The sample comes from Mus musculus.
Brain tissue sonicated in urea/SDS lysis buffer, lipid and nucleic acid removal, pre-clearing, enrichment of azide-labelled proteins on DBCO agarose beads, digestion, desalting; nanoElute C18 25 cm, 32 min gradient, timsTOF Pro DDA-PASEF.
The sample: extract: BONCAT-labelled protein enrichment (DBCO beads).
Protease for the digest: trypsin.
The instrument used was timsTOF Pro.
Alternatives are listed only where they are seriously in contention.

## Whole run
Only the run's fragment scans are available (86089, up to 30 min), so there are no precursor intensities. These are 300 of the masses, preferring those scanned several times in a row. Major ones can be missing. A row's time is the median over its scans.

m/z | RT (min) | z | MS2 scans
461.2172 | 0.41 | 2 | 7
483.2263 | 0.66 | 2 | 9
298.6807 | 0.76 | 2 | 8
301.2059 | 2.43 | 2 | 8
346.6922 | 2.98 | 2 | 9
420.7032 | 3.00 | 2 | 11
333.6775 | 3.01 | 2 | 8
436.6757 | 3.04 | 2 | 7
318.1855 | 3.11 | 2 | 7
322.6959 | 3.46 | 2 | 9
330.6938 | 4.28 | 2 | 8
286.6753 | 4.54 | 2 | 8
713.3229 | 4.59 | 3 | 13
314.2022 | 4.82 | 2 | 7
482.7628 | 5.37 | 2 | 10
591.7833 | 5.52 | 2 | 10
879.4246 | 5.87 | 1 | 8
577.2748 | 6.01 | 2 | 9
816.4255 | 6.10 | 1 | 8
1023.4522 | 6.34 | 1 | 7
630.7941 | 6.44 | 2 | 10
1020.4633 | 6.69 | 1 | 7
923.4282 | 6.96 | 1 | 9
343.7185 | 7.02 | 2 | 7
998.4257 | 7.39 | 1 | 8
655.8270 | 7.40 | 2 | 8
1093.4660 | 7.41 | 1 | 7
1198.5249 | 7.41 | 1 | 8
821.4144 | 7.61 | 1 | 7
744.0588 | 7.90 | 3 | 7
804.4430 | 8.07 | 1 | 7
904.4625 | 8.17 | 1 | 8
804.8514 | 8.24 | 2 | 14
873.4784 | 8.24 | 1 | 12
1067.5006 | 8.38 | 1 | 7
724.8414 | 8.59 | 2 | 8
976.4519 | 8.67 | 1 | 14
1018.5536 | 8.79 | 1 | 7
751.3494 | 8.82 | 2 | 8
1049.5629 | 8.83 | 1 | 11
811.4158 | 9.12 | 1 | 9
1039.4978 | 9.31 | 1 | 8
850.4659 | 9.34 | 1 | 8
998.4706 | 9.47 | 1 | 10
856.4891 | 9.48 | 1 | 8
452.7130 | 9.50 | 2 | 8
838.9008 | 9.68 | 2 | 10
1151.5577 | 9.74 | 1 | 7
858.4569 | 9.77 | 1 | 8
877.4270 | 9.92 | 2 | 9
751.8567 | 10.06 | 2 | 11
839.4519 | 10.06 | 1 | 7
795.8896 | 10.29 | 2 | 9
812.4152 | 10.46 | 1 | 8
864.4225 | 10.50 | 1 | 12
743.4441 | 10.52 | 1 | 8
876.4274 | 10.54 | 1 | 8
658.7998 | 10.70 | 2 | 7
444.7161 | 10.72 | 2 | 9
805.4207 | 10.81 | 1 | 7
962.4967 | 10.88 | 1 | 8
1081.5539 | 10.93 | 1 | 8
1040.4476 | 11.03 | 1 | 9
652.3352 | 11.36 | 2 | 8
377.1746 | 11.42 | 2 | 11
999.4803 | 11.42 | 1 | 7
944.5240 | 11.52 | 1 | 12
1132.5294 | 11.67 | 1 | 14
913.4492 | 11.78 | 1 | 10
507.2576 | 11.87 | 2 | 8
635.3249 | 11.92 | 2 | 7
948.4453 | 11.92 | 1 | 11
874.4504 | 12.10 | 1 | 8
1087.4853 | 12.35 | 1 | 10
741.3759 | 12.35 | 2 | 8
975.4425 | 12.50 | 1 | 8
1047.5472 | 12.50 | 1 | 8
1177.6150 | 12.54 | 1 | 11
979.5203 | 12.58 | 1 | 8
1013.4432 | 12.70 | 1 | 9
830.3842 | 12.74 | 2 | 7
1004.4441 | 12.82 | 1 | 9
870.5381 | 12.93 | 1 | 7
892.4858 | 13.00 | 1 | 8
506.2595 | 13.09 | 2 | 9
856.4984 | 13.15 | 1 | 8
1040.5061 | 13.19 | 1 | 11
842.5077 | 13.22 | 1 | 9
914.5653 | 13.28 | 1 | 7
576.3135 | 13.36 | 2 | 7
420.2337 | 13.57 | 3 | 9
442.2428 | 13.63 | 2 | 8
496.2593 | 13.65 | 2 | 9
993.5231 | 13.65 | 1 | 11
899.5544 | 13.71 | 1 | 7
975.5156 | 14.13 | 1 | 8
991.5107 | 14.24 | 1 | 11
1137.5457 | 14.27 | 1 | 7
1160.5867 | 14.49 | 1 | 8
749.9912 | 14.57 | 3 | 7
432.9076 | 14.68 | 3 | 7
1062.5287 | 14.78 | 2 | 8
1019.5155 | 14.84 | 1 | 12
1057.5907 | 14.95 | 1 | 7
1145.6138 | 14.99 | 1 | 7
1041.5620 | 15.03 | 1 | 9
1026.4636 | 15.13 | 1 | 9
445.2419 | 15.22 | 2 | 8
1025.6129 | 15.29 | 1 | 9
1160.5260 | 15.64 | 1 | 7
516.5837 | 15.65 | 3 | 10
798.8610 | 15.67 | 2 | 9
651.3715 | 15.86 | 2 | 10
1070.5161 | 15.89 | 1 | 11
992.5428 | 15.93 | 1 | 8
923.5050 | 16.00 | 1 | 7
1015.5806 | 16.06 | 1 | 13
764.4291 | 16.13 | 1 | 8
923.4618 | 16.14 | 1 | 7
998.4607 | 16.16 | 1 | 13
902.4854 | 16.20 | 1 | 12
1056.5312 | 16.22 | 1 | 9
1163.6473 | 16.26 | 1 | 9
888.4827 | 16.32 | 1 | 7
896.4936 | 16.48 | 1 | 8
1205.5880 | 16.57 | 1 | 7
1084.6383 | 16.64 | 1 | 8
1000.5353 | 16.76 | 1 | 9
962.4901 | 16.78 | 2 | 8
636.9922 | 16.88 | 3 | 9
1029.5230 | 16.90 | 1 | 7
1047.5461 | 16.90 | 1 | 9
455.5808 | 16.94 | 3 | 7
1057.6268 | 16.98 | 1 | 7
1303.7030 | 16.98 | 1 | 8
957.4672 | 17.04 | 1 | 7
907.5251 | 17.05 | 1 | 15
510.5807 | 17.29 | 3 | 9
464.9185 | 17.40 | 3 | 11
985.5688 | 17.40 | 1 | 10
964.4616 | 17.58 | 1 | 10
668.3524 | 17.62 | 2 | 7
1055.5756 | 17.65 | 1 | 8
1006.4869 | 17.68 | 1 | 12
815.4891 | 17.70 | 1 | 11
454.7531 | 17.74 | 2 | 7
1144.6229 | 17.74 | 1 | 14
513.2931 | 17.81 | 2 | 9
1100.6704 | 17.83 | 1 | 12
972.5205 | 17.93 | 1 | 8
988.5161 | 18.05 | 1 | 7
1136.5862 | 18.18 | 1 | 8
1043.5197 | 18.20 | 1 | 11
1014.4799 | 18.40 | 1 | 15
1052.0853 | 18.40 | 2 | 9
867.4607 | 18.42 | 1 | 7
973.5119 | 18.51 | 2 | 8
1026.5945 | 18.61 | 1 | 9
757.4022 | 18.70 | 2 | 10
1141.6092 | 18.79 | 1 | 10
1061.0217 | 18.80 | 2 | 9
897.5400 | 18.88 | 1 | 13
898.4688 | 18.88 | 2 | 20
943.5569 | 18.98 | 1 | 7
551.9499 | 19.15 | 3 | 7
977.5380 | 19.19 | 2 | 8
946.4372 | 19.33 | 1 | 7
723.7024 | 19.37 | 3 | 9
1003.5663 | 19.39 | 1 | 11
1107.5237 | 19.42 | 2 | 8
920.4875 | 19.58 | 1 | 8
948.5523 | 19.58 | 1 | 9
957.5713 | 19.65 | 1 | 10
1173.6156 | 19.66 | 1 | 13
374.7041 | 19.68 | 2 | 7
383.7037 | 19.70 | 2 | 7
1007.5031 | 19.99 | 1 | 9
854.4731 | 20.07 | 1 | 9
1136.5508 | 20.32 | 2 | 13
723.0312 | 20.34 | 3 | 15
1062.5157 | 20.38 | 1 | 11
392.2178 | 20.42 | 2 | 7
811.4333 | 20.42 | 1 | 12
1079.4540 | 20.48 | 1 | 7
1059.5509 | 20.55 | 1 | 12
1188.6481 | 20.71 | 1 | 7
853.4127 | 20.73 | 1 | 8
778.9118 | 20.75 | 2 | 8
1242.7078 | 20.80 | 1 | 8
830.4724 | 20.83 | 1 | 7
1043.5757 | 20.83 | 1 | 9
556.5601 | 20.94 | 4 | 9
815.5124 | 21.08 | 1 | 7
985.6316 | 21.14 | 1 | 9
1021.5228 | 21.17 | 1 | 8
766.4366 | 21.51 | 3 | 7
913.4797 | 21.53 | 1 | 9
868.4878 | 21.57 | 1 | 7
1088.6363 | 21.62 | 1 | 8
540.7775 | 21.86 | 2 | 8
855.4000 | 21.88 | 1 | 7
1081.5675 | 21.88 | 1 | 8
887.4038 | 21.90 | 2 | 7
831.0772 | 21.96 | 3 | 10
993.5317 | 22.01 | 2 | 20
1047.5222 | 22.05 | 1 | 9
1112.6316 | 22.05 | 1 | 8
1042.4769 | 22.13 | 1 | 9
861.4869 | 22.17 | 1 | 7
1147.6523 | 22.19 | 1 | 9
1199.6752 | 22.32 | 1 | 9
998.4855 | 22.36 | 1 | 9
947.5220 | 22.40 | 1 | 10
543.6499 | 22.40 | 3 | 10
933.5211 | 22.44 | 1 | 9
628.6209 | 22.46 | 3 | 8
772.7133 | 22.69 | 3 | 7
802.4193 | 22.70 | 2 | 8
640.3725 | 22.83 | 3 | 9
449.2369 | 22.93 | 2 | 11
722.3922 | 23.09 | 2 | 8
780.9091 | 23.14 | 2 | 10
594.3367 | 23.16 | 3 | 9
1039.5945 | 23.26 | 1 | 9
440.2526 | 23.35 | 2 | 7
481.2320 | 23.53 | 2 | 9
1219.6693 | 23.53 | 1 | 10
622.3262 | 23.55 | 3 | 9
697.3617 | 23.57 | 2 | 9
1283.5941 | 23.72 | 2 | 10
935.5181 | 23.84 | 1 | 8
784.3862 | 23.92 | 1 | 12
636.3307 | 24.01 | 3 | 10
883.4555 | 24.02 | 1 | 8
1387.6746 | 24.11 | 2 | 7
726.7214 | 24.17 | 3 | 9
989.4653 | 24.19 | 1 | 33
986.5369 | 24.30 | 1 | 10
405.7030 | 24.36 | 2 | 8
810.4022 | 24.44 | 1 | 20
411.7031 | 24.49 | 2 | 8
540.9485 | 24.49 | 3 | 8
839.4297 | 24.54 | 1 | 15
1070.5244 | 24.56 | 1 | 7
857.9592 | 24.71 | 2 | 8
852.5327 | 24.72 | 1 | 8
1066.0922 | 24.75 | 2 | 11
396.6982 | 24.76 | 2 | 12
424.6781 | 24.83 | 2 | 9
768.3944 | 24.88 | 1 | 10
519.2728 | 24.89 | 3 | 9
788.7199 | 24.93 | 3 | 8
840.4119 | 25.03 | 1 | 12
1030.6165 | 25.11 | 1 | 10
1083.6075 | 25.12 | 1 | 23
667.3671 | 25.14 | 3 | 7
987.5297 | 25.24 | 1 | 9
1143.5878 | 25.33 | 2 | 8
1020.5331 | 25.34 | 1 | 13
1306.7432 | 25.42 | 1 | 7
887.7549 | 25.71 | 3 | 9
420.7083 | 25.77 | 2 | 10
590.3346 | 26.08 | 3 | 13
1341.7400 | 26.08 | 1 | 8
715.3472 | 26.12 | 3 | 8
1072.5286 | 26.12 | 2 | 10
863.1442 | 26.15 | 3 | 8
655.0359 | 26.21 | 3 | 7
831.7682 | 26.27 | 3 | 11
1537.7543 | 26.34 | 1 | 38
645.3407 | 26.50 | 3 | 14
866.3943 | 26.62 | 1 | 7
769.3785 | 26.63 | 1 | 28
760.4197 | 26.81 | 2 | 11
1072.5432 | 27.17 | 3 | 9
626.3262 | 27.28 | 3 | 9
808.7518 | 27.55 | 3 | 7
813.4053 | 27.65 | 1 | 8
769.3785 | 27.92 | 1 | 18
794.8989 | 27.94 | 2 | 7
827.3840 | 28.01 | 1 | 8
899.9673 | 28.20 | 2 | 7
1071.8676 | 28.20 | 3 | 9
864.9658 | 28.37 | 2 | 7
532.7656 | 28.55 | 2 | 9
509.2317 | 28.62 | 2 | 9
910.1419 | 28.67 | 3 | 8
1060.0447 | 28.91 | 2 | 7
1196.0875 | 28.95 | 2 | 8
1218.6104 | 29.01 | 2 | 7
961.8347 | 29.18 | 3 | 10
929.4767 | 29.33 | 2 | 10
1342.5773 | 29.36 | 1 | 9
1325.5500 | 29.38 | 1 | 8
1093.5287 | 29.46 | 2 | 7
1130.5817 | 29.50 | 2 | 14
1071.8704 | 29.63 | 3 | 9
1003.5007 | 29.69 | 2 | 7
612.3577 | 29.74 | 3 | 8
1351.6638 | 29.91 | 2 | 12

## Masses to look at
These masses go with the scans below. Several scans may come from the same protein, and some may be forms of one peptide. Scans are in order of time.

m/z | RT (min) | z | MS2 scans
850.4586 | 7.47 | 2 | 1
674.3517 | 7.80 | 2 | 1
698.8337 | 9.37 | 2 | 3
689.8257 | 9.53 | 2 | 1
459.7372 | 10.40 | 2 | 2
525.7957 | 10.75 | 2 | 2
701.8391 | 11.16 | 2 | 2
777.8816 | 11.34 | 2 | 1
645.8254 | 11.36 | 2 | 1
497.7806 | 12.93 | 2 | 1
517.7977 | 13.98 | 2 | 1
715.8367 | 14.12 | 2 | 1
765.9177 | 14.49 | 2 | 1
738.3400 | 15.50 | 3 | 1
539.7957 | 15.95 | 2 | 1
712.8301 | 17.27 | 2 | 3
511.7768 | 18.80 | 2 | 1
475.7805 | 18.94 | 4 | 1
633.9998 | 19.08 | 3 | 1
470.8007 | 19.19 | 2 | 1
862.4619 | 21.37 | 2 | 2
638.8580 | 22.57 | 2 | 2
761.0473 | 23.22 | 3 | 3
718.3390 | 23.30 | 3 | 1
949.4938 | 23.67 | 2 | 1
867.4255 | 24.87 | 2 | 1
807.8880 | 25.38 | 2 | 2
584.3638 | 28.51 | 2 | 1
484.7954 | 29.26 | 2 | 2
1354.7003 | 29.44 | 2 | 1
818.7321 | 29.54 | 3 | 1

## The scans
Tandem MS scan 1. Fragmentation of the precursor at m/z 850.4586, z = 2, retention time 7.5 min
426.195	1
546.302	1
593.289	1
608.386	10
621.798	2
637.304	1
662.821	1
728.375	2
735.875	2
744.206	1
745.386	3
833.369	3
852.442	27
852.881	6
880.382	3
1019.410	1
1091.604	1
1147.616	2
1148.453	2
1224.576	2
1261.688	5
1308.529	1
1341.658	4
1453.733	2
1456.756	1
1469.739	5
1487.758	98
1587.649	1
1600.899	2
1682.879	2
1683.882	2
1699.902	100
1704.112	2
Rank 1: VIPENGPAAQDPHKVK
Reliability: probable
Other candidates: none close
Source protein: 2-oxoglutarate dehydrogenase complex component E1 (Ogdh, Q60597)
Assigned peaks: b6-NH3 = 593.289 | y5 = 608.386 | y14-NH3^2 = 735.875 | y11 = 1147.616 | y12 = 1261.688 | y14-H2O = 1469.739 | y14 = 1487.758 | precursor = 1699.902

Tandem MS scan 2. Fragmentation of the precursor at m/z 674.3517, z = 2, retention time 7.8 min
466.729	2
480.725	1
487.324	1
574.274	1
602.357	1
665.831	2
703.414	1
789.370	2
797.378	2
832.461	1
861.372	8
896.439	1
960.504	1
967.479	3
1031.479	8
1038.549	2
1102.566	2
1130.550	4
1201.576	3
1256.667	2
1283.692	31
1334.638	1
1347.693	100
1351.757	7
Rank 1: LAREEM[Oxidation]DVAVAK
Reliability: secure
Other candidates: none close
Source protein: Bifunctional coenzyme A synthase (Coasy, Q9DBL7)
Assigned peaks: b8^2 = 480.725 | y5 = 487.324 | y6 = 602.357 | precursor-NH3^2 = 665.831 | b7-CH4SO = 797.378 | b7 = 861.372 | b8-CH4SO = 896.439 | b9-CH4SO = 967.479 | b9 = 1031.479 | b10 = 1130.550 | b11 = 1201.576 | precursor = 1347.693

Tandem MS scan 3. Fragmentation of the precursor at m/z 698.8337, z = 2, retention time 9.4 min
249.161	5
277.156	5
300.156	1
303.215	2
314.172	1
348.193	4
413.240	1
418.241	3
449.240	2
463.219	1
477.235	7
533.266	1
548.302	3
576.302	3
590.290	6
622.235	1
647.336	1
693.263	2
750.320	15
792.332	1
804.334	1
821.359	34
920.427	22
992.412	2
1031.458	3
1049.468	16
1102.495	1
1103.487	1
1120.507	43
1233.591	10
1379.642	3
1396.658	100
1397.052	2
Rank 1: YLAEVAC[Carbamidomethyl]GDDRK
Reliability: secure
Other candidates: none close
Source protein: 14-3-3 protein theta (Ywhaq, P68254)
Assigned peaks: a2 = 249.161 | b2 = 277.156 | internal AEV = 300.156 | y2 = 303.215 | internal LAE = 314.172 | b3 = 348.193 | internal LAEV = 413.240 | y3 = 418.241 | a4 = 449.240 | b4 = 477.235 | y4 = 533.266 | b5 = 576.302 | y5 = 590.290 | b6 = 647.336 | y6 = 750.320 | y7-NH3 = 804.334 | y7 = 821.359 | y8 = 920.427 | y9-H2O = 1031.458 | y9 = 1049.468 | y10-H2O = 1102.495 | y10-NH3 = 1103.487 | y10 = 1120.507 | y11 = 1233.591 | precursor = 1396.658

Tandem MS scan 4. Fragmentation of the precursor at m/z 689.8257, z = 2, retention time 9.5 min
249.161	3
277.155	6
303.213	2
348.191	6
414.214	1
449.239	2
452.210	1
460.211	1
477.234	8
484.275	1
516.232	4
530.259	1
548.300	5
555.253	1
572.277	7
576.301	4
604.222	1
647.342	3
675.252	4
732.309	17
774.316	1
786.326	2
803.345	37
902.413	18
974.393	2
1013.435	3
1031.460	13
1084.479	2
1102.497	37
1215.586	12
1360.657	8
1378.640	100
Rank 1: YLAEVAC[Carbamidomethyl]GD[Dehydrated]DRK
Reliability: uncertain
Other candidates: YLAEVAC[Carbamidomethyl]GDD[Dehydrated]RK (uncertain)
Source protein: 14-3-3 protein theta (Ywhaq, P68254)
Assigned peaks (first sequence): a2 = 249.161 | b2 = 277.155 | y2 = 303.213 | b3 = 348.191 | a4 = 449.239 | b4 = 477.234 | y9^2 = 516.232 | y5-NH3 = 555.253 | y5 = 572.277 | b5 = 576.301 | b6 = 647.342 | y6 = 732.309 | y7-NH3 = 786.326 | y7 = 803.345 | y8 = 902.413 | y9-H2O = 1013.435 | y9 = 1031.460 | y10-H2O = 1084.479 | y10 = 1102.497 | y11 = 1215.586 | precursor = 1378.640

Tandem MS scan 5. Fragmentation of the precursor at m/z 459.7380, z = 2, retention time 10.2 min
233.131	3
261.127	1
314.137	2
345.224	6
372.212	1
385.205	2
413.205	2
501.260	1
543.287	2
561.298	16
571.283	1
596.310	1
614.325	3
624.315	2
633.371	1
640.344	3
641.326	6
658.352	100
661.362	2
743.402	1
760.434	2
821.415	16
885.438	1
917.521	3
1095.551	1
Rank 1: PYPTDVAR
Reliability: secure
Other candidates: none close
Source protein: 2-oxoglutarate dehydrogenase complex component E1 (Ogdh, Q60597)
Assigned peaks: a2 = 233.131 | internal PTD = 314.137 | y3 = 345.224 | internal PTDV = 413.205 | y5-H2O = 543.287 | y5 = 561.298 | y6-H2O = 640.344 | y6-NH3 = 641.326 | y6 = 658.352 | y7 = 821.415

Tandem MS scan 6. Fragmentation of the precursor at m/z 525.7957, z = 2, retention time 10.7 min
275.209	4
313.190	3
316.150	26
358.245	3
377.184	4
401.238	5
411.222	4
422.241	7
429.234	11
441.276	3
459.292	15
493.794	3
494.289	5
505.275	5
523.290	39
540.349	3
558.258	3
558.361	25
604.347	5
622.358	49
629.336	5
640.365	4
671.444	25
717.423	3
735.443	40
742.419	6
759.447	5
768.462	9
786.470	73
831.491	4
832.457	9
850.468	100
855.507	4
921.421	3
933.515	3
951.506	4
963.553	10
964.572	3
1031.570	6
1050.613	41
Rank 1: SLDLVTM[Oxidation]KK
Reliability: secure
Other candidates: none close
Source protein: Septin-11 (Septin11, Q8C1B7) (or a close relative)
Assigned peaks: y2 = 275.209 | b3 = 316.150 | y3-CH4SO = 358.245 | internal TM[Oxidation]K = 377.184 | a4 = 401.238 | b4-H2O = 411.222 | y3 = 422.241 | b4 = 429.234 | y4-CH4SO = 459.292 | precursor-CH4SO^2 = 493.794 | y4-H2O = 505.275 | y4 = 523.290 | y5-CH4SO = 558.361 | y5-H2O = 604.347 | y5 = 622.358 | y6-CH4SO = 671.444 | y6 = 735.443 | y7-CH4SO = 786.470 | y7-H2O = 832.457 | y7 = 850.468 | y8 = 963.553

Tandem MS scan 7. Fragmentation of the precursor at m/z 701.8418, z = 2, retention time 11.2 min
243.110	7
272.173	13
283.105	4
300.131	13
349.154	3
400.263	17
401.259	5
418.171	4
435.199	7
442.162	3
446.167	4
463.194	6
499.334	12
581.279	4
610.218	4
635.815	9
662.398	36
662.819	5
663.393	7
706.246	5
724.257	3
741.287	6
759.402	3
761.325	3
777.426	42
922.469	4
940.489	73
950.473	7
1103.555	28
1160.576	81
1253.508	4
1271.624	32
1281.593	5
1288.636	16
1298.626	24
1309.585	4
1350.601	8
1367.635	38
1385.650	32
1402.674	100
Rank 1: NQGYYDYVKPR
Reliability: secure
Other candidates: none close
Source protein: 2-oxoglutarate dehydrogenase complex component E1 (Ogdh, Q60597)
Assigned peaks: b2 = 243.110 | y2 = 272.173 | b3-NH3 = 283.105 | b3 = 300.131 | internal QGY = 349.154 | y3 = 400.263 | a4 = 435.199 | internal YYD = 442.162 | b4-NH3 = 446.167 | b4 = 463.194 | y4 = 499.334 | y10-H2O^2 = 635.815 | y5 = 662.398 | b6-NH3 = 724.257 | b6 = 741.287 | y6 = 777.426 | y7-H2O = 922.469 | y7 = 940.489 | y8 = 1103.555 | y9 = 1160.576 | y10-NH3 = 1271.624 | y10 = 1288.636 | precursor = 1402.674

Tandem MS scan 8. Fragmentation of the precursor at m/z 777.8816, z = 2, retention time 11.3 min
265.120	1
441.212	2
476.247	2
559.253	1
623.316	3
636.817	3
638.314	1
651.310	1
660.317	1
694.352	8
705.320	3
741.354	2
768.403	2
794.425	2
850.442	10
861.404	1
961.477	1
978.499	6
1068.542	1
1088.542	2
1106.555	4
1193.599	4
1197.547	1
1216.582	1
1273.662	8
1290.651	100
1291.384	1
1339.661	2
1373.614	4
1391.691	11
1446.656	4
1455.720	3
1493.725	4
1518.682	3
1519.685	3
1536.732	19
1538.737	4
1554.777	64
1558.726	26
Rank 1: YTPSQQGVAFNSGAK
Reliability: secure
Other candidates: none close
Source protein: SNW domain-containing protein 1 (Snw1, Q9CSN1)
Assigned peaks: b2 = 265.120 | internal PSQQ = 441.212 | y5 = 476.247 | b5-H2O = 559.253 | y6 = 623.316 | y13-H2O^2 = 636.817 | y7 = 694.352 | b6 = 705.320 | y9 = 850.442 | b8 = 861.404 | y10-NH3 = 961.477 | y10 = 978.499 | y11-H2O = 1088.542 | y11 = 1106.555 | y12 = 1193.599 | y13 = 1290.651 | y14 = 1391.691

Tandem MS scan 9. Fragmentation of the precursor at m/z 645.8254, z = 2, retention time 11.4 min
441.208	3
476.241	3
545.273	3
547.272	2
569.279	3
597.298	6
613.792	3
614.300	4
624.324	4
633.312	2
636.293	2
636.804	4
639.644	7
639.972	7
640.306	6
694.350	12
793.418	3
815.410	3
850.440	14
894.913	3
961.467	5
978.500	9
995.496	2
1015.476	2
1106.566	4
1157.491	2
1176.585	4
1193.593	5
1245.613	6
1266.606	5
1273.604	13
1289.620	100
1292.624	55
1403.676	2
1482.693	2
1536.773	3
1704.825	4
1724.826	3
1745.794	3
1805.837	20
Relative to scan 8, this peptide measures about 264.11 Da lighter. The peaks in common include scan 8's y5, y7, y9, y10, y11 and y12. Shifted by that mass: that scan's b6 to 441.208 (b4 here), b8 to 597.298 (b6 here).
Rank 1: PSQQGVAFNSGAK
Reliability: secure
Other candidates: none close
Source protein: SNW domain-containing protein 1 (Snw1, Q9CSN1)
Assigned peaks: b4 = 441.208 | y5 = 476.241 | y11-NH3^2 = 545.273 | b6 = 597.298 | y7 = 694.350 | y8 = 793.418 | b8 = 815.410 | y9 = 850.440 | y10-NH3 = 961.467 | y10 = 978.500 | y11 = 1106.566 | y12 = 1193.593

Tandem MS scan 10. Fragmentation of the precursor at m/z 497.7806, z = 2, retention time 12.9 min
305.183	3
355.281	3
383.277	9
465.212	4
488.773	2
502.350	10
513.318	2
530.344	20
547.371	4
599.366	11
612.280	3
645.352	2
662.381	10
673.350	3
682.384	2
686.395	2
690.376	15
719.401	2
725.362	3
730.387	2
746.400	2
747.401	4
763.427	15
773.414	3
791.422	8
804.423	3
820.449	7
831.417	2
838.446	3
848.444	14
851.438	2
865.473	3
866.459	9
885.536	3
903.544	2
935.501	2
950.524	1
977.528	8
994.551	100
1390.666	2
Rank 1: RLLFC[Carbamidomethyl]TGK
Reliability: uncertain
Other candidates: RLIFC[Carbamidomethyl]TGK (uncertain)
Source protein: 2-oxoglutarate dehydrogenase complex component E1 (Ogdh, Q60597)
Assigned peaks (first sequence): y3 = 305.183 | a3 = 355.281 | b3 = 383.277 | y4 = 465.212 | precursor-H2O^2 = 488.773 | a4 = 502.350 | b4-NH3 = 513.318 | b4 = 530.344 | y5 = 612.280 | a5 = 662.381 | b5-NH3 = 673.350 | b5 = 690.376 | y6 = 725.362 | a6 = 763.427 | b6-H2O = 773.414 | b6 = 791.422 | a7 = 820.449 | b7-NH3 = 831.417 | y7 = 838.446 | b7 = 848.444 | precursor = 994.551

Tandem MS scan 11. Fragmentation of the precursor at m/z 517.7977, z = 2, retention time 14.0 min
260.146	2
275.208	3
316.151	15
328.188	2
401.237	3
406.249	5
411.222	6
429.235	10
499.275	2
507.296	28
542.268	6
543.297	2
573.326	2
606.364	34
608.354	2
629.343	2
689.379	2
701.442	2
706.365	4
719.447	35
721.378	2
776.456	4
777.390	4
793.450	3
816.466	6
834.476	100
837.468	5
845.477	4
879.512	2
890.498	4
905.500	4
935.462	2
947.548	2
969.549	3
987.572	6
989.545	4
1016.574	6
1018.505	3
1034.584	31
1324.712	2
Relative to scan 6, the neutral mass is about 16.00 Da lighter. Shared peaks include that scan's b3, b4 and y2. Moved by the same mass: that scan's y3 to 406.249, y4 to 507.296, y5 to 606.364, y6 to 719.447, y7 to 834.476.
Rank 1: SLDLVTMKK
Reliability: secure
Other candidates: none close
Source protein: Septin-11 (Septin11, Q8C1B7) (or a close relative)
Assigned peaks: y2 = 275.208 | b3 = 316.151 | internal DLV = 328.188 | a4 = 401.237 | y3 = 406.249 | b4-H2O = 411.222 | b4 = 429.235 | y4 = 507.296 | y5 = 606.364 | y6-H2O = 701.442 | y6 = 719.447 | y7-H2O = 816.466 | y7 = 834.476

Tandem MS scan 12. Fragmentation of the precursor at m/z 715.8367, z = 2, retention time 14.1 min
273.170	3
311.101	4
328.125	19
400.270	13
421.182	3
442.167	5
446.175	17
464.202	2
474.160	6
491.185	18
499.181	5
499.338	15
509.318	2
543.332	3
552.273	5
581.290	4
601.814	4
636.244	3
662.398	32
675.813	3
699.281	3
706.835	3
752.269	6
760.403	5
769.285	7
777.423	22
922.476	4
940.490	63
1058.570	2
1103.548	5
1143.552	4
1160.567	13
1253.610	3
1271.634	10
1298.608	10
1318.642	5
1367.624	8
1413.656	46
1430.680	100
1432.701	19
Against scan 7, this peptide measures about 27.99 Da heavier. Shared peaks include scan 7's y3, y4, y5, y6, y7, y8 and y9. Shifted by that mass: that scan's b3 to 328.125, b4 to 491.185, b6 to 769.285.
Rank 1: [Formyl]-NQGYYDYVKPR
Reliability: probable
Other candidates: none close
Source protein: 2-oxoglutarate dehydrogenase complex component E1 (Ogdh, Q60597)
Assigned peaks: b3-NH3 = 311.101 | b3 = 328.125 | y3 = 400.270 | b4-NH3 = 474.160 | b4 = 491.185 | internal GYYD = 499.181 | y4 = 499.338 | y8^2 = 552.273 | b5-H2O = 636.244 | y5 = 662.398 | precursor-H2O^2 = 706.835 | y6-NH3 = 760.403 | b6 = 769.285 | y6 = 777.423 | y7-H2O = 922.476 | y7 = 940.490 | y8 = 1103.548 | y9-NH3 = 1143.552 | y9 = 1160.567

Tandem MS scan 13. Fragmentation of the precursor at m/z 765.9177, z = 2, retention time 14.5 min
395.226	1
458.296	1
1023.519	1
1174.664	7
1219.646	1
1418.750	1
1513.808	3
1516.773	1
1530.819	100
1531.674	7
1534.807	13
Rank 1: IQDPQRGEVLTFK
Reliability: probable
Other candidates: none close
Source protein: Bridge-like lipid transfer protein family member 3B (Bltp3b, A2RSJ4)
Assigned peaks: y3 = 395.226 | b9 = 1023.519 | y10 = 1174.664 | b11-H2O = 1219.646 | precursor = 1530.819

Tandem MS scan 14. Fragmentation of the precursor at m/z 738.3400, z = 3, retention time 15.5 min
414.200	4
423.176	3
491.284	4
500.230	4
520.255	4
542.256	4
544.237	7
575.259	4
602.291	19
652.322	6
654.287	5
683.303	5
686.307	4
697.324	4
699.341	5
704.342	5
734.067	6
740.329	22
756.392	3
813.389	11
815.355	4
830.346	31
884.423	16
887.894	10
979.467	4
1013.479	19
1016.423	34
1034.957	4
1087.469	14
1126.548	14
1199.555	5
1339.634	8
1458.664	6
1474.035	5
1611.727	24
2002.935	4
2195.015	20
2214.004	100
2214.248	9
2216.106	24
Rank 1: [Glu->pyro-Glu]-EAQKYPNAELAWC[Carbamidomethyl]QEEHK
Reliability: favoured
Other candidates: none close
Source protein: 2-oxoglutarate dehydrogenase complex component E1 (Ogdh, Q60597), if the peptide is right
Assigned peaks: y4 = 542.256 | y8^2 = 544.237 | b5 = 602.291 | b6 = 699.341 | b7 = 813.389 | y6 = 830.346 | b8 = 884.423 | y14^2 = 887.894 | b9 = 1013.479 | y7 = 1016.423 | y8 = 1087.469 | b10 = 1126.548 | y13 = 1611.727

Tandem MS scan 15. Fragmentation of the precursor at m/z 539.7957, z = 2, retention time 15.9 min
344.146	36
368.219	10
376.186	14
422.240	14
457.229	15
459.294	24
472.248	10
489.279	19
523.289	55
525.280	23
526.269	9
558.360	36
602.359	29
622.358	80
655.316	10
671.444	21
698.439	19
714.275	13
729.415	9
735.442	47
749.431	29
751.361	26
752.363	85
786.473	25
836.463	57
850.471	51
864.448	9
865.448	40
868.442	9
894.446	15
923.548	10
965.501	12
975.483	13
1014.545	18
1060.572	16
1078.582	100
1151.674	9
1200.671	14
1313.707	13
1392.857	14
Relative to scan 6, the neutral mass is about 28.00 Da heavier. Shared peaks include that scan's y3, y4, y5, y6 and y7. Moved by the same mass: scan 6's b3 to 344.146, b4 to 457.229.
Rank 1: [Formyl]-SLDLVTM[Oxidation]KK
Reliability: probable
Other candidates: none close
Source protein: Septin-11 (Septin11, Q8C1B7) (or a close relative)
Assigned peaks: b3 = 344.146 | y6^2 = 368.219 | y3 = 422.240 | b4 = 457.229 | y4-CH4SO = 459.294 | y4 = 523.289 | y5-CH4SO = 558.360 | y5 = 622.358 | y6-CH4SO = 671.444 | y6 = 735.442 | y7-CH4SO = 786.473 | y7 = 850.471 | precursor = 1078.582

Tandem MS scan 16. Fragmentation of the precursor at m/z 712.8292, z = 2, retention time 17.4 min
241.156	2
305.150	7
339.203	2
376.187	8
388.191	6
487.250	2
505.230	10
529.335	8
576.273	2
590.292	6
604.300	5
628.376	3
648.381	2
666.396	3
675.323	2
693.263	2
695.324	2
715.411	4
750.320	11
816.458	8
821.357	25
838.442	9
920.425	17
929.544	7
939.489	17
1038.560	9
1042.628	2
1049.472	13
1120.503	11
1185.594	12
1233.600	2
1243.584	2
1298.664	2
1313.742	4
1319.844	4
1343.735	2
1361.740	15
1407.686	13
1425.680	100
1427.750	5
Compared with scan 3, the neutral mass is about 27.99 Da heavier. The peaks in common include scan 3's y5, y6, y7, y8, y9, y10 and y11. Moved by the same mass: that scan's b2 to 305.150, b3 to 376.187, b4 to 505.230, b5 to 604.300.
Rank 1: [Formyl]-YLAEVAC[Carbamidomethyl]GDDRK
Reliability: probable
Other candidates: none close
Source protein: 14-3-3 protein theta (Ywhaq, P68254)
Assigned peaks: b2 = 305.150 | b3 = 376.187 | b4 = 505.230 | y5 = 590.292 | b5 = 604.300 | y6 = 750.320 | y7 = 821.357 | y8 = 920.425 | y9 = 1049.472 | y10 = 1120.503 | y11 = 1233.600

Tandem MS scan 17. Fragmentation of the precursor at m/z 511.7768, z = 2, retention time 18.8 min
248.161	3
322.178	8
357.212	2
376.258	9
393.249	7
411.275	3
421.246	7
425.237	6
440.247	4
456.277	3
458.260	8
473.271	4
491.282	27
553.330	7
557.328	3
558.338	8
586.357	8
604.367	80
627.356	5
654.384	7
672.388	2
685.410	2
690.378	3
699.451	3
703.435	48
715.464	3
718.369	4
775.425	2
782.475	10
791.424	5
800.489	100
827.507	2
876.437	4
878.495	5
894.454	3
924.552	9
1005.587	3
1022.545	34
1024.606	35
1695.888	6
Rank 1: [Formyl]-RLLFC[Carbamidomethyl]TGK
Reliability: outside chance
Other candidates: [Formyl]-RLIFC[Carbamidomethyl]TGK (outside chance)
Source protein: 2-oxoglutarate dehydrogenase complex component E1 (Ogdh, Q60597), if the peptide is right
Assigned peaks (first sequence): b3 = 411.275 | b4 = 558.338 | a5 = 690.378 | b5 = 718.369 | b7 = 876.437 | precursor = 1022.545

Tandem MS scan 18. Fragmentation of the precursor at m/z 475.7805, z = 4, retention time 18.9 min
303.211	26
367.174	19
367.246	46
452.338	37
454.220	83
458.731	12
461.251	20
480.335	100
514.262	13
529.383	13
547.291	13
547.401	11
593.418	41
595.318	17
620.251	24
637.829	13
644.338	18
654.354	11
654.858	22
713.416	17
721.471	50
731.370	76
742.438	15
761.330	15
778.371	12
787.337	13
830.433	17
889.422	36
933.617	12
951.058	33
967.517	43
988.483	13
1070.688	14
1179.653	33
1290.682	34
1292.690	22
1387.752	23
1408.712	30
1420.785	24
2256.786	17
Rank 1: RPLILQLVHVSPEDKR
Reliability: secure
Other candidates: none close
Source protein: Dynamin-1-like protein (Dnm1l, Q8K1M6)
Assigned peaks: y2 = 303.211 | b3 = 367.246 | a4 = 452.338 | b4 = 480.335 | y4 = 547.291 | b5 = 593.418 | y5 = 644.338 | y11^2 = 654.354 | b6 = 721.471 | y6 = 731.370 | y7 = 830.433 | b8 = 933.617 | b9 = 1070.688 | y10 = 1179.653 | y11-NH3 = 1290.682 | y12 = 1420.785

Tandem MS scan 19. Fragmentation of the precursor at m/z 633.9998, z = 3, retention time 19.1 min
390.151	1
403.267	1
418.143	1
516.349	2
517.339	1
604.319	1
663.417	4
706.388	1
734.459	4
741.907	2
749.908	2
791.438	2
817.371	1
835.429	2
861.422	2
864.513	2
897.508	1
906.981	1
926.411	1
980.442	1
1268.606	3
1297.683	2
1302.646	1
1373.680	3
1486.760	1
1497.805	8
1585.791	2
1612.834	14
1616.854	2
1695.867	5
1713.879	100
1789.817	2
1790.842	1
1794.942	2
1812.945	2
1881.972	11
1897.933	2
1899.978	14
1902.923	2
Rank 1: SVTDSIRDEYAFLQKK
Reliability: secure
Other candidates: none close
Source protein: Dynamin-1-like protein (Dnm1l, Q8K1M6)
Assigned peaks: y3 = 403.267 | y4 = 516.349 | y5 = 663.417 | y6 = 734.459 | y7 = 897.508 | y15^2 = 906.981 | y10 = 1297.683 | y12 = 1497.805 | y13 = 1612.834 | y14-H2O = 1695.867 | y14 = 1713.879 | y15-H2O = 1794.942 | y15 = 1812.945 | precursor = 1899.978

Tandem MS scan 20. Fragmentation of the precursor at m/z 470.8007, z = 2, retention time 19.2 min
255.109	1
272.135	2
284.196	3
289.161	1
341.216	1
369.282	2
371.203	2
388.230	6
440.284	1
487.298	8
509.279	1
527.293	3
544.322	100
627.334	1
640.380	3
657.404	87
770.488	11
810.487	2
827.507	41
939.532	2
Rank 1: LGIIGVVNR
Reliability: secure
Other candidates: none close
Source protein: Dynamin-1-like protein (Dnm1l, Q8K1M6)
Assigned peaks: y2-NH3 = 272.135 | b3 = 284.196 | y2 = 289.161 | internal GIIG = 341.216 | y3-NH3 = 371.203 | y3 = 388.230 | y4 = 487.298 | y5-NH3 = 527.293 | y5 = 544.322 | y6-NH3 = 640.380 | y6 = 657.404 | y7 = 770.488 | y8-NH3 = 810.487 | y8 = 827.507

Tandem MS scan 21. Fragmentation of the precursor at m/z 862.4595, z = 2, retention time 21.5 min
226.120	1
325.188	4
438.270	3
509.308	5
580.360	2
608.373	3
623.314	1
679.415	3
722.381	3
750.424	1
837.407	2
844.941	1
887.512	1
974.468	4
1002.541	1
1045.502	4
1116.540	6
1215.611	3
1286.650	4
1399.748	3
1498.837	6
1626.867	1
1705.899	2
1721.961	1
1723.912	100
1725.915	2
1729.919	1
Rank 1: GLPGAIGLPGDPGPASYGK
Reliability: uncertain
Other candidates: GLPGIAGLPGDPGPASYGK (outside chance)
Source protein: Collagen alpha-1(IX) chain (Col9a1, Q05722), if the peptide is right
Assigned peaks (first sequence): b4 = 325.188 | b6 = 509.308 | b8 = 679.415 | y11 = 1045.502 | y13 = 1215.611 | y15 = 1399.748 | precursor = 1723.912

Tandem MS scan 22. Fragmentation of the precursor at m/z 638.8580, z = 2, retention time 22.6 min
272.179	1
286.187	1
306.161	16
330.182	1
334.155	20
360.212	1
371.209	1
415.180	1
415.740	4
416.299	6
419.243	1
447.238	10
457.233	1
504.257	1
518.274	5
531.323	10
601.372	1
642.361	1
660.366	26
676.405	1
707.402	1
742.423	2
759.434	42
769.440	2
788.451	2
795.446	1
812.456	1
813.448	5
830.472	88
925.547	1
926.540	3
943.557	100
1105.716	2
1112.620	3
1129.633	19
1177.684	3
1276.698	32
Rank 1: FWLAVEDLKR
Reliability: secure
Other candidates: none close
Source protein: Regulator of G-protein signaling 7 (Rgs7, O54829)
Assigned peaks: y2-NH3 = 286.187 | a2 = 306.161 | b2 = 334.155 | internal WLA = 371.209 | internal AVED = 415.180 | y7^2 = 415.740 | y3 = 416.299 | a3 = 419.243 | b3 = 447.238 | b4 = 518.274 | y4 = 531.323 | y5-H2O = 642.361 | y5 = 660.366 | y6 = 759.434 | y7-H2O = 812.456 | y7-NH3 = 813.448 | y7 = 830.472 | y8-H2O = 925.547 | y8 = 943.557 | y9 = 1129.633 | precursor = 1276.698

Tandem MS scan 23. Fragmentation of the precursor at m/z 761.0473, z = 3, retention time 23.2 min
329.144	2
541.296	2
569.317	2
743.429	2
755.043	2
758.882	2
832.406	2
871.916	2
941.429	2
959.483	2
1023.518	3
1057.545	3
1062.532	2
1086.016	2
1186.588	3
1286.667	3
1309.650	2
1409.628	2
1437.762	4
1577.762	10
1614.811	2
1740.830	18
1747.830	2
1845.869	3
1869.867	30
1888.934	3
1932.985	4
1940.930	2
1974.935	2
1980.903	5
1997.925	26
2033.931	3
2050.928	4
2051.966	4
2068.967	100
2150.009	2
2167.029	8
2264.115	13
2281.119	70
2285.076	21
Rank 1: LVAQEYYEVLDHC[Carbamidomethyl]SSILNK
Reliability: probable
Other candidates: none close
Source protein: AH receptor-interacting protein (Aip, O08915)
Assigned peaks: internal AQE = 329.144 | b5 = 541.296 | precursor-H2O^3 = 755.043 | y10 = 1186.588 | y13 = 1577.762 | y14 = 1740.830 | y15 = 1869.867 | y16-NH3 = 1980.903 | y16 = 1997.925 | y17 = 2068.967 | y18-H2O = 2150.009 | precursor = 2281.119

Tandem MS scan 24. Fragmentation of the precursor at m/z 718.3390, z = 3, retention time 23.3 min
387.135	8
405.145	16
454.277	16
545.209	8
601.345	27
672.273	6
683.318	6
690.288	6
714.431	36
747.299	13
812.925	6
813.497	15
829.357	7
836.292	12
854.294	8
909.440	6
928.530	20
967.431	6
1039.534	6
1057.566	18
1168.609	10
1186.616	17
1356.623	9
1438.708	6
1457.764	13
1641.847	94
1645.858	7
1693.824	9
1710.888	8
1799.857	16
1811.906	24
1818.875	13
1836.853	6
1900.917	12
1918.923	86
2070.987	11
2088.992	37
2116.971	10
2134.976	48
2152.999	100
Rank 1: SM[Oxidation]TC[Carbamidomethyl]P[Oxidation]STGLEEDVLFHIGK
Reliability: favoured
Other candidates: none close
Source protein: 2-oxoglutarate dehydrogenase complex component E1 (Ogdh, Q60597), if the peptide is right
Assigned peaks: y4 = 454.277 | y5 = 601.345 | y6 = 714.431 | y7 = 813.497 | b8-H2O = 836.292 | b8 = 854.294 | y16^2 = 909.440 | y8 = 928.530 | y9 = 1057.566 | y10-H2O = 1168.609 | y10 = 1186.616 | y13 = 1457.764 | y16-H2O = 1799.857 | y17-H2O = 1900.917 | y17 = 1918.923 | precursor = 2152.999

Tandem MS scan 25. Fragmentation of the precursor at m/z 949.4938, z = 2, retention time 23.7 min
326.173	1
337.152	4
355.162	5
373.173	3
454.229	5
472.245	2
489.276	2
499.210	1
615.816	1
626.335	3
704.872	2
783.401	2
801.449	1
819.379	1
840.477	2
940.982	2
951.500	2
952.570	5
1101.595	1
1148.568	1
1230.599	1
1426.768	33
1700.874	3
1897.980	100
Rank 1: [Formyl]-VASSVPVENFTIHGGLSR
Reliability: outside chance
Other candidates: none close
Source protein: 2-oxoglutarate dehydrogenase complex component E1 (Ogdh, Q60597), if the peptide is right
Assigned peaks: internal PVE = 326.173 | b4-H2O = 355.162 | b4 = 373.173 | b5-H2O = 454.229 | b5 = 472.245 | y5 = 489.276 | y11^2 = 615.816 | y6 = 626.335 | y13-H2O^2 = 704.872 | y8 = 840.477 | precursor-NH3^2 = 940.982 | y10 = 1101.595 | y11 = 1230.599 | y13 = 1426.768 | precursor = 1897.980

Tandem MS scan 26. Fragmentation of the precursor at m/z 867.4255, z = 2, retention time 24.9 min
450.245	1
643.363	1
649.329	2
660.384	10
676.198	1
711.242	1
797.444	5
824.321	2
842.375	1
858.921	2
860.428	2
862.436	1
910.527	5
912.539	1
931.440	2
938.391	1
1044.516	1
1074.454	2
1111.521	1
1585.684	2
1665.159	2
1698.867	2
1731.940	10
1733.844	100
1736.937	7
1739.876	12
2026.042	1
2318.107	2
Rank 1: SC[Carbamidomethyl]DSFNLLHPIFQR
Reliability: probable
Other candidates: none close
Source protein: Bridge-like lipid transfer protein family member 3B (Bltp3b, A2RSJ4)
Assigned peaks: y3 = 450.245 | y5-NH3 = 643.363 | y5 = 660.384 | b6 = 711.242 | y6 = 797.444 | b7 = 824.321 | precursor-NH3^2 = 858.921 | y7 = 910.527 | precursor = 1733.844

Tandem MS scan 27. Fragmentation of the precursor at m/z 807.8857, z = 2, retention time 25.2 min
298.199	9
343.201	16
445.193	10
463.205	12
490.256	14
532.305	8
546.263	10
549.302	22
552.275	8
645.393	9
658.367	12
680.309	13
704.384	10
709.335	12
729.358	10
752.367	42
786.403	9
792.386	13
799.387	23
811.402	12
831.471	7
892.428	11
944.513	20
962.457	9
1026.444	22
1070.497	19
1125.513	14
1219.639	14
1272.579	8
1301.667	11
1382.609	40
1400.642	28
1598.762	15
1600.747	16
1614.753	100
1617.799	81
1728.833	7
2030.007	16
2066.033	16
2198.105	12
Rank 1: WEFIFM[Oxidation]QAEAQAK
Reliability: uncertain
Other candidates: SELDVGNFAEEFTR at M+1 (outside chance)
Source protein: Regulator of G-protein signaling 7 (Rgs7, O54829), if the peptide is right
Assigned peaks (first sequence): b3-H2O = 445.193 | b3 = 463.205 | precursor-NH3^2 = 799.387 | y8 = 892.428 | precursor = 1614.753

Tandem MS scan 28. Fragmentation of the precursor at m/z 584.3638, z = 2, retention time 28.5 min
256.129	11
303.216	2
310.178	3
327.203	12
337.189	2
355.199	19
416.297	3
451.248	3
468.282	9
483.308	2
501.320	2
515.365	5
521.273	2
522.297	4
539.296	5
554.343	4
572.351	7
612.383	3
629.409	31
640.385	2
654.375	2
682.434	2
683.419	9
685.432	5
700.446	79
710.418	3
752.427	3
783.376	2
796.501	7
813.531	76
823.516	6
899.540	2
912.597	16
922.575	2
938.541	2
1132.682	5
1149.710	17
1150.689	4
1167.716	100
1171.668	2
Rank 1: [Formyl]-LNVLANVIRK
Reliability: probable
Other candidates: none close
Source protein: 2-oxoglutarate dehydrogenase complex component E1 (Ogdh, Q60597)
Assigned peaks: b2 = 256.129 | y2 = 303.216 | a3 = 327.203 | b3-H2O = 337.189 | b3 = 355.199 | y3 = 416.297 | b4 = 468.282 | y4 = 515.365 | b5-NH3 = 522.297 | y5-NH3 = 612.383 | y5 = 629.409 | y6-NH3 = 683.419 | y6 = 700.446 | b7 = 752.427 | y7-NH3 = 796.501 | y7 = 813.531 | y8 = 912.597 | precursor = 1167.716

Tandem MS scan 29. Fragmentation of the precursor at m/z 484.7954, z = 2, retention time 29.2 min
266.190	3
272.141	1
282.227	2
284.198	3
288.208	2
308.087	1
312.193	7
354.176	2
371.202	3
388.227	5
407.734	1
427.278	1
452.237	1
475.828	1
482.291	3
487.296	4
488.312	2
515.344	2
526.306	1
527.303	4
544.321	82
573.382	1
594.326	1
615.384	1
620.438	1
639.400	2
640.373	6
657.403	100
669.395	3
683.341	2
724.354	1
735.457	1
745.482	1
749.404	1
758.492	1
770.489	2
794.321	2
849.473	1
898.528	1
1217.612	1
Compared with scan 20, this peptide measures about 27.99 Da heavier. The peaks in common include that scan's y3, y4, y5, y6 and y7. Shifted by that mass: that scan's b3 to 312.193.
Rank 1: [Formyl]-LGIIGVVNR
Reliability: probable
Other candidates: none close
Source protein: Dynamin-1-like protein (Dnm1l, Q8K1M6)
Assigned peaks: a3 = 284.198 | b3 = 312.193 | y3-NH3 = 371.202 | y3 = 388.227 | b5 = 482.291 | y4 = 487.296 | y5-NH3 = 527.303 | y5 = 544.321 | y6-NH3 = 640.373 | y6 = 657.403 | y7 = 770.489

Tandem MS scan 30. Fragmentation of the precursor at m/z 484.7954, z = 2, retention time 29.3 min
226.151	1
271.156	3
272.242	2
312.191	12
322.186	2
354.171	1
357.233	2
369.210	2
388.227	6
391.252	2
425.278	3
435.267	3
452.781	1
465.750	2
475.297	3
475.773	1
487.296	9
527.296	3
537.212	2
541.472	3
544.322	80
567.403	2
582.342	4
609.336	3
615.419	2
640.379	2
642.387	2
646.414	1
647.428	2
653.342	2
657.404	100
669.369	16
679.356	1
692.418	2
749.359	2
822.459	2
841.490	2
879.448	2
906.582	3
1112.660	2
The same precursor as scan 29 and at about the same time. The peaks in common include that scan's b3, y3, y4, y5 and y6.
Rank 1: [Formyl]-LGIIGVVNR
Reliability: probable
Other candidates: none close
Source protein: Dynamin-1-like protein (Dnm1l, Q8K1M6)
Assigned peaks: b3 = 312.191 | y3 = 388.227 | b4 = 425.278 | y4 = 487.296 | y5-NH3 = 527.296 | y5 = 544.322 | y6-NH3 = 640.379 | y6 = 657.404

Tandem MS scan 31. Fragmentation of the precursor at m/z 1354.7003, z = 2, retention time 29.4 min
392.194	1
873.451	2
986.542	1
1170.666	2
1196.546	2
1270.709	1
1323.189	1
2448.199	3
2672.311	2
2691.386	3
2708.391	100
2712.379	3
Rank 1: FISNPNSIILAVTAANTDM[Oxidation]ATSEALK
Reliability: uncertain
Other candidates: none close
Source protein: Dynamin-1-like protein (Dnm1l, Q8K1M6), if the peptide is right
Assigned peaks: b8 = 873.451 | b9 = 986.542 | b11 = 1170.666 | y11 = 1196.546 | y24 = 2448.199 | precursor = 2708.391

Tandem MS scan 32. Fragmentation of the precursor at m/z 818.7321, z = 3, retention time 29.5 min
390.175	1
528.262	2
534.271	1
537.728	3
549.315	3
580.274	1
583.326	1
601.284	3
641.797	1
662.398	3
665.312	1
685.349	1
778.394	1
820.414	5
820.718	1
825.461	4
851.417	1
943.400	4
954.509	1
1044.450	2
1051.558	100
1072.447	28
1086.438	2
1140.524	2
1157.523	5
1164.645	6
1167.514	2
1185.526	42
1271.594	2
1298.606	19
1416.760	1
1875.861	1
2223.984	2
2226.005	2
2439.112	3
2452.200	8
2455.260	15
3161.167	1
Rank 1: no confident match

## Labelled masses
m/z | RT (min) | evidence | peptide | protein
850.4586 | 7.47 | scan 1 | VIPENGPAAQDPHKVK | Ogdh
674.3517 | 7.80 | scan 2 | LAREEM[Oxidation]DVAVAK | Coasy
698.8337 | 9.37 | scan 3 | YLAEVAC[Carbamidomethyl]GDDRK | Ywhaq
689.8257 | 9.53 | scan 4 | YLAEVAC[Carbamidomethyl]GD[Dehydrated]DRK (site uncertain) | Ywhaq
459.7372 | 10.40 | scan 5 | PYPTDVAR | Ogdh
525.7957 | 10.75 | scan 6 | SLDLVTM[Oxidation]KK | Septin11 (or a close relative)
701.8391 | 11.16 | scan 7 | NQGYYDYVKPR | Ogdh
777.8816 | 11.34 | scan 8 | YTPSQQGVAFNSGAK | Snw1
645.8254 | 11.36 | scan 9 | PSQQGVAFNSGAK | Snw1
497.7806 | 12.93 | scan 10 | RLLFC[Carbamidomethyl]TGK (I or L uncertain) | Ogdh
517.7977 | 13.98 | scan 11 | SLDLVTMKK | Septin11 (or a close relative)
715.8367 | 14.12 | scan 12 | [Formyl]-NQGYYDYVKPR | Ogdh
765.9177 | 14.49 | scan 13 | IQDPQRGEVLTFK | Bltp3b
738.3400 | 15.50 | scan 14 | [Glu->pyro-Glu]-EAQKYPNAELAWC[Carbamidomethyl]QEEHK (uncertain) | Ogdh, if the peptide is right
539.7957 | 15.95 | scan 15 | [Formyl]-SLDLVTM[Oxidation]KK | Septin11 (or a close relative)
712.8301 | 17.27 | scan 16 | [Formyl]-YLAEVAC[Carbamidomethyl]GDDRK | Ywhaq
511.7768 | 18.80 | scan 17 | [Formyl]-RLLFC[Carbamidomethyl]TGK (only a guess) | Ogdh, if the peptide is right
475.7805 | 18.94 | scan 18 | RPLILQLVHVSPEDKR | Dnm1l
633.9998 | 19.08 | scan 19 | SVTDSIRDEYAFLQKK | Dnm1l
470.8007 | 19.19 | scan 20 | LGIIGVVNR | Dnm1l
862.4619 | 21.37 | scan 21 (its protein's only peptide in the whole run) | GLPGAIGLPGDPGPASYGK (uncertain) | Col9a1, if the peptide is right (rests on one peptide)
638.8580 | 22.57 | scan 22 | FWLAVEDLKR | Rgs7
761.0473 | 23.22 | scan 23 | LVAQEYYEVLDHC[Carbamidomethyl]SSILNK | Aip
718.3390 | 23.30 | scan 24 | SM[Oxidation]TC[Carbamidomethyl]P[Oxidation]STGLEEDVLFHIGK (uncertain) | Ogdh, if the peptide is right
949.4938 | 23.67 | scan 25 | [Formyl]-VASSVPVENFTIHGGLSR (only a guess) | Ogdh, if the peptide is right
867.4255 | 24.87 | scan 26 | SC[Carbamidomethyl]DSFNLLHPIFQR | Bltp3b
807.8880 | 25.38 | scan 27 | WEFIFM[Oxidation]QAEAQAK (uncertain) | Rgs7, if the peptide is right
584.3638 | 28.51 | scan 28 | [Formyl]-LNVLANVIRK | Ogdh
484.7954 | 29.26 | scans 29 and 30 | [Formyl]-LGIIGVVNR | Dnm1l
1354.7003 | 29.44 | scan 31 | FISNPNSIILAVTAANTDM[Oxidation]ATSEALK (uncertain) | Dnm1l, if the peptide is right
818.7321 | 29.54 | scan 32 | unknown | -

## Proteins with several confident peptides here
- Scans 1, 5, 7, 10, 12 and 28: 5 peptides of 2-oxoglutarate dehydrogenase complex component E1 (Ogdh, Q60597). These scans cover residues 315-324, 459-466, 884-907 and 962-972 of its 1023 residues. Scans 14, 17, 24 and 25 may belong here too.
- Scans 8 and 9: 2 peptides of SNW domain-containing protein 1 (Snw1, Q9CSN1). These scans cover residues 179-193 of its 536 residues.
- Scans 13 and 26: 2 peptides of Bridge-like lipid transfer protein family member 3B (Bltp3b, A2RSJ4). These scans cover residues 169-181 and 646-659 of its 1457 residues.
- Scans 18, 19, 20, 29 and 30: 3 peptides of Dynamin-1-like protein (Dnm1l, Q8K1M6). These scans cover residues 61-76, 239-247 and 257-272 of its 736 residues. Scan 31 may belong here too.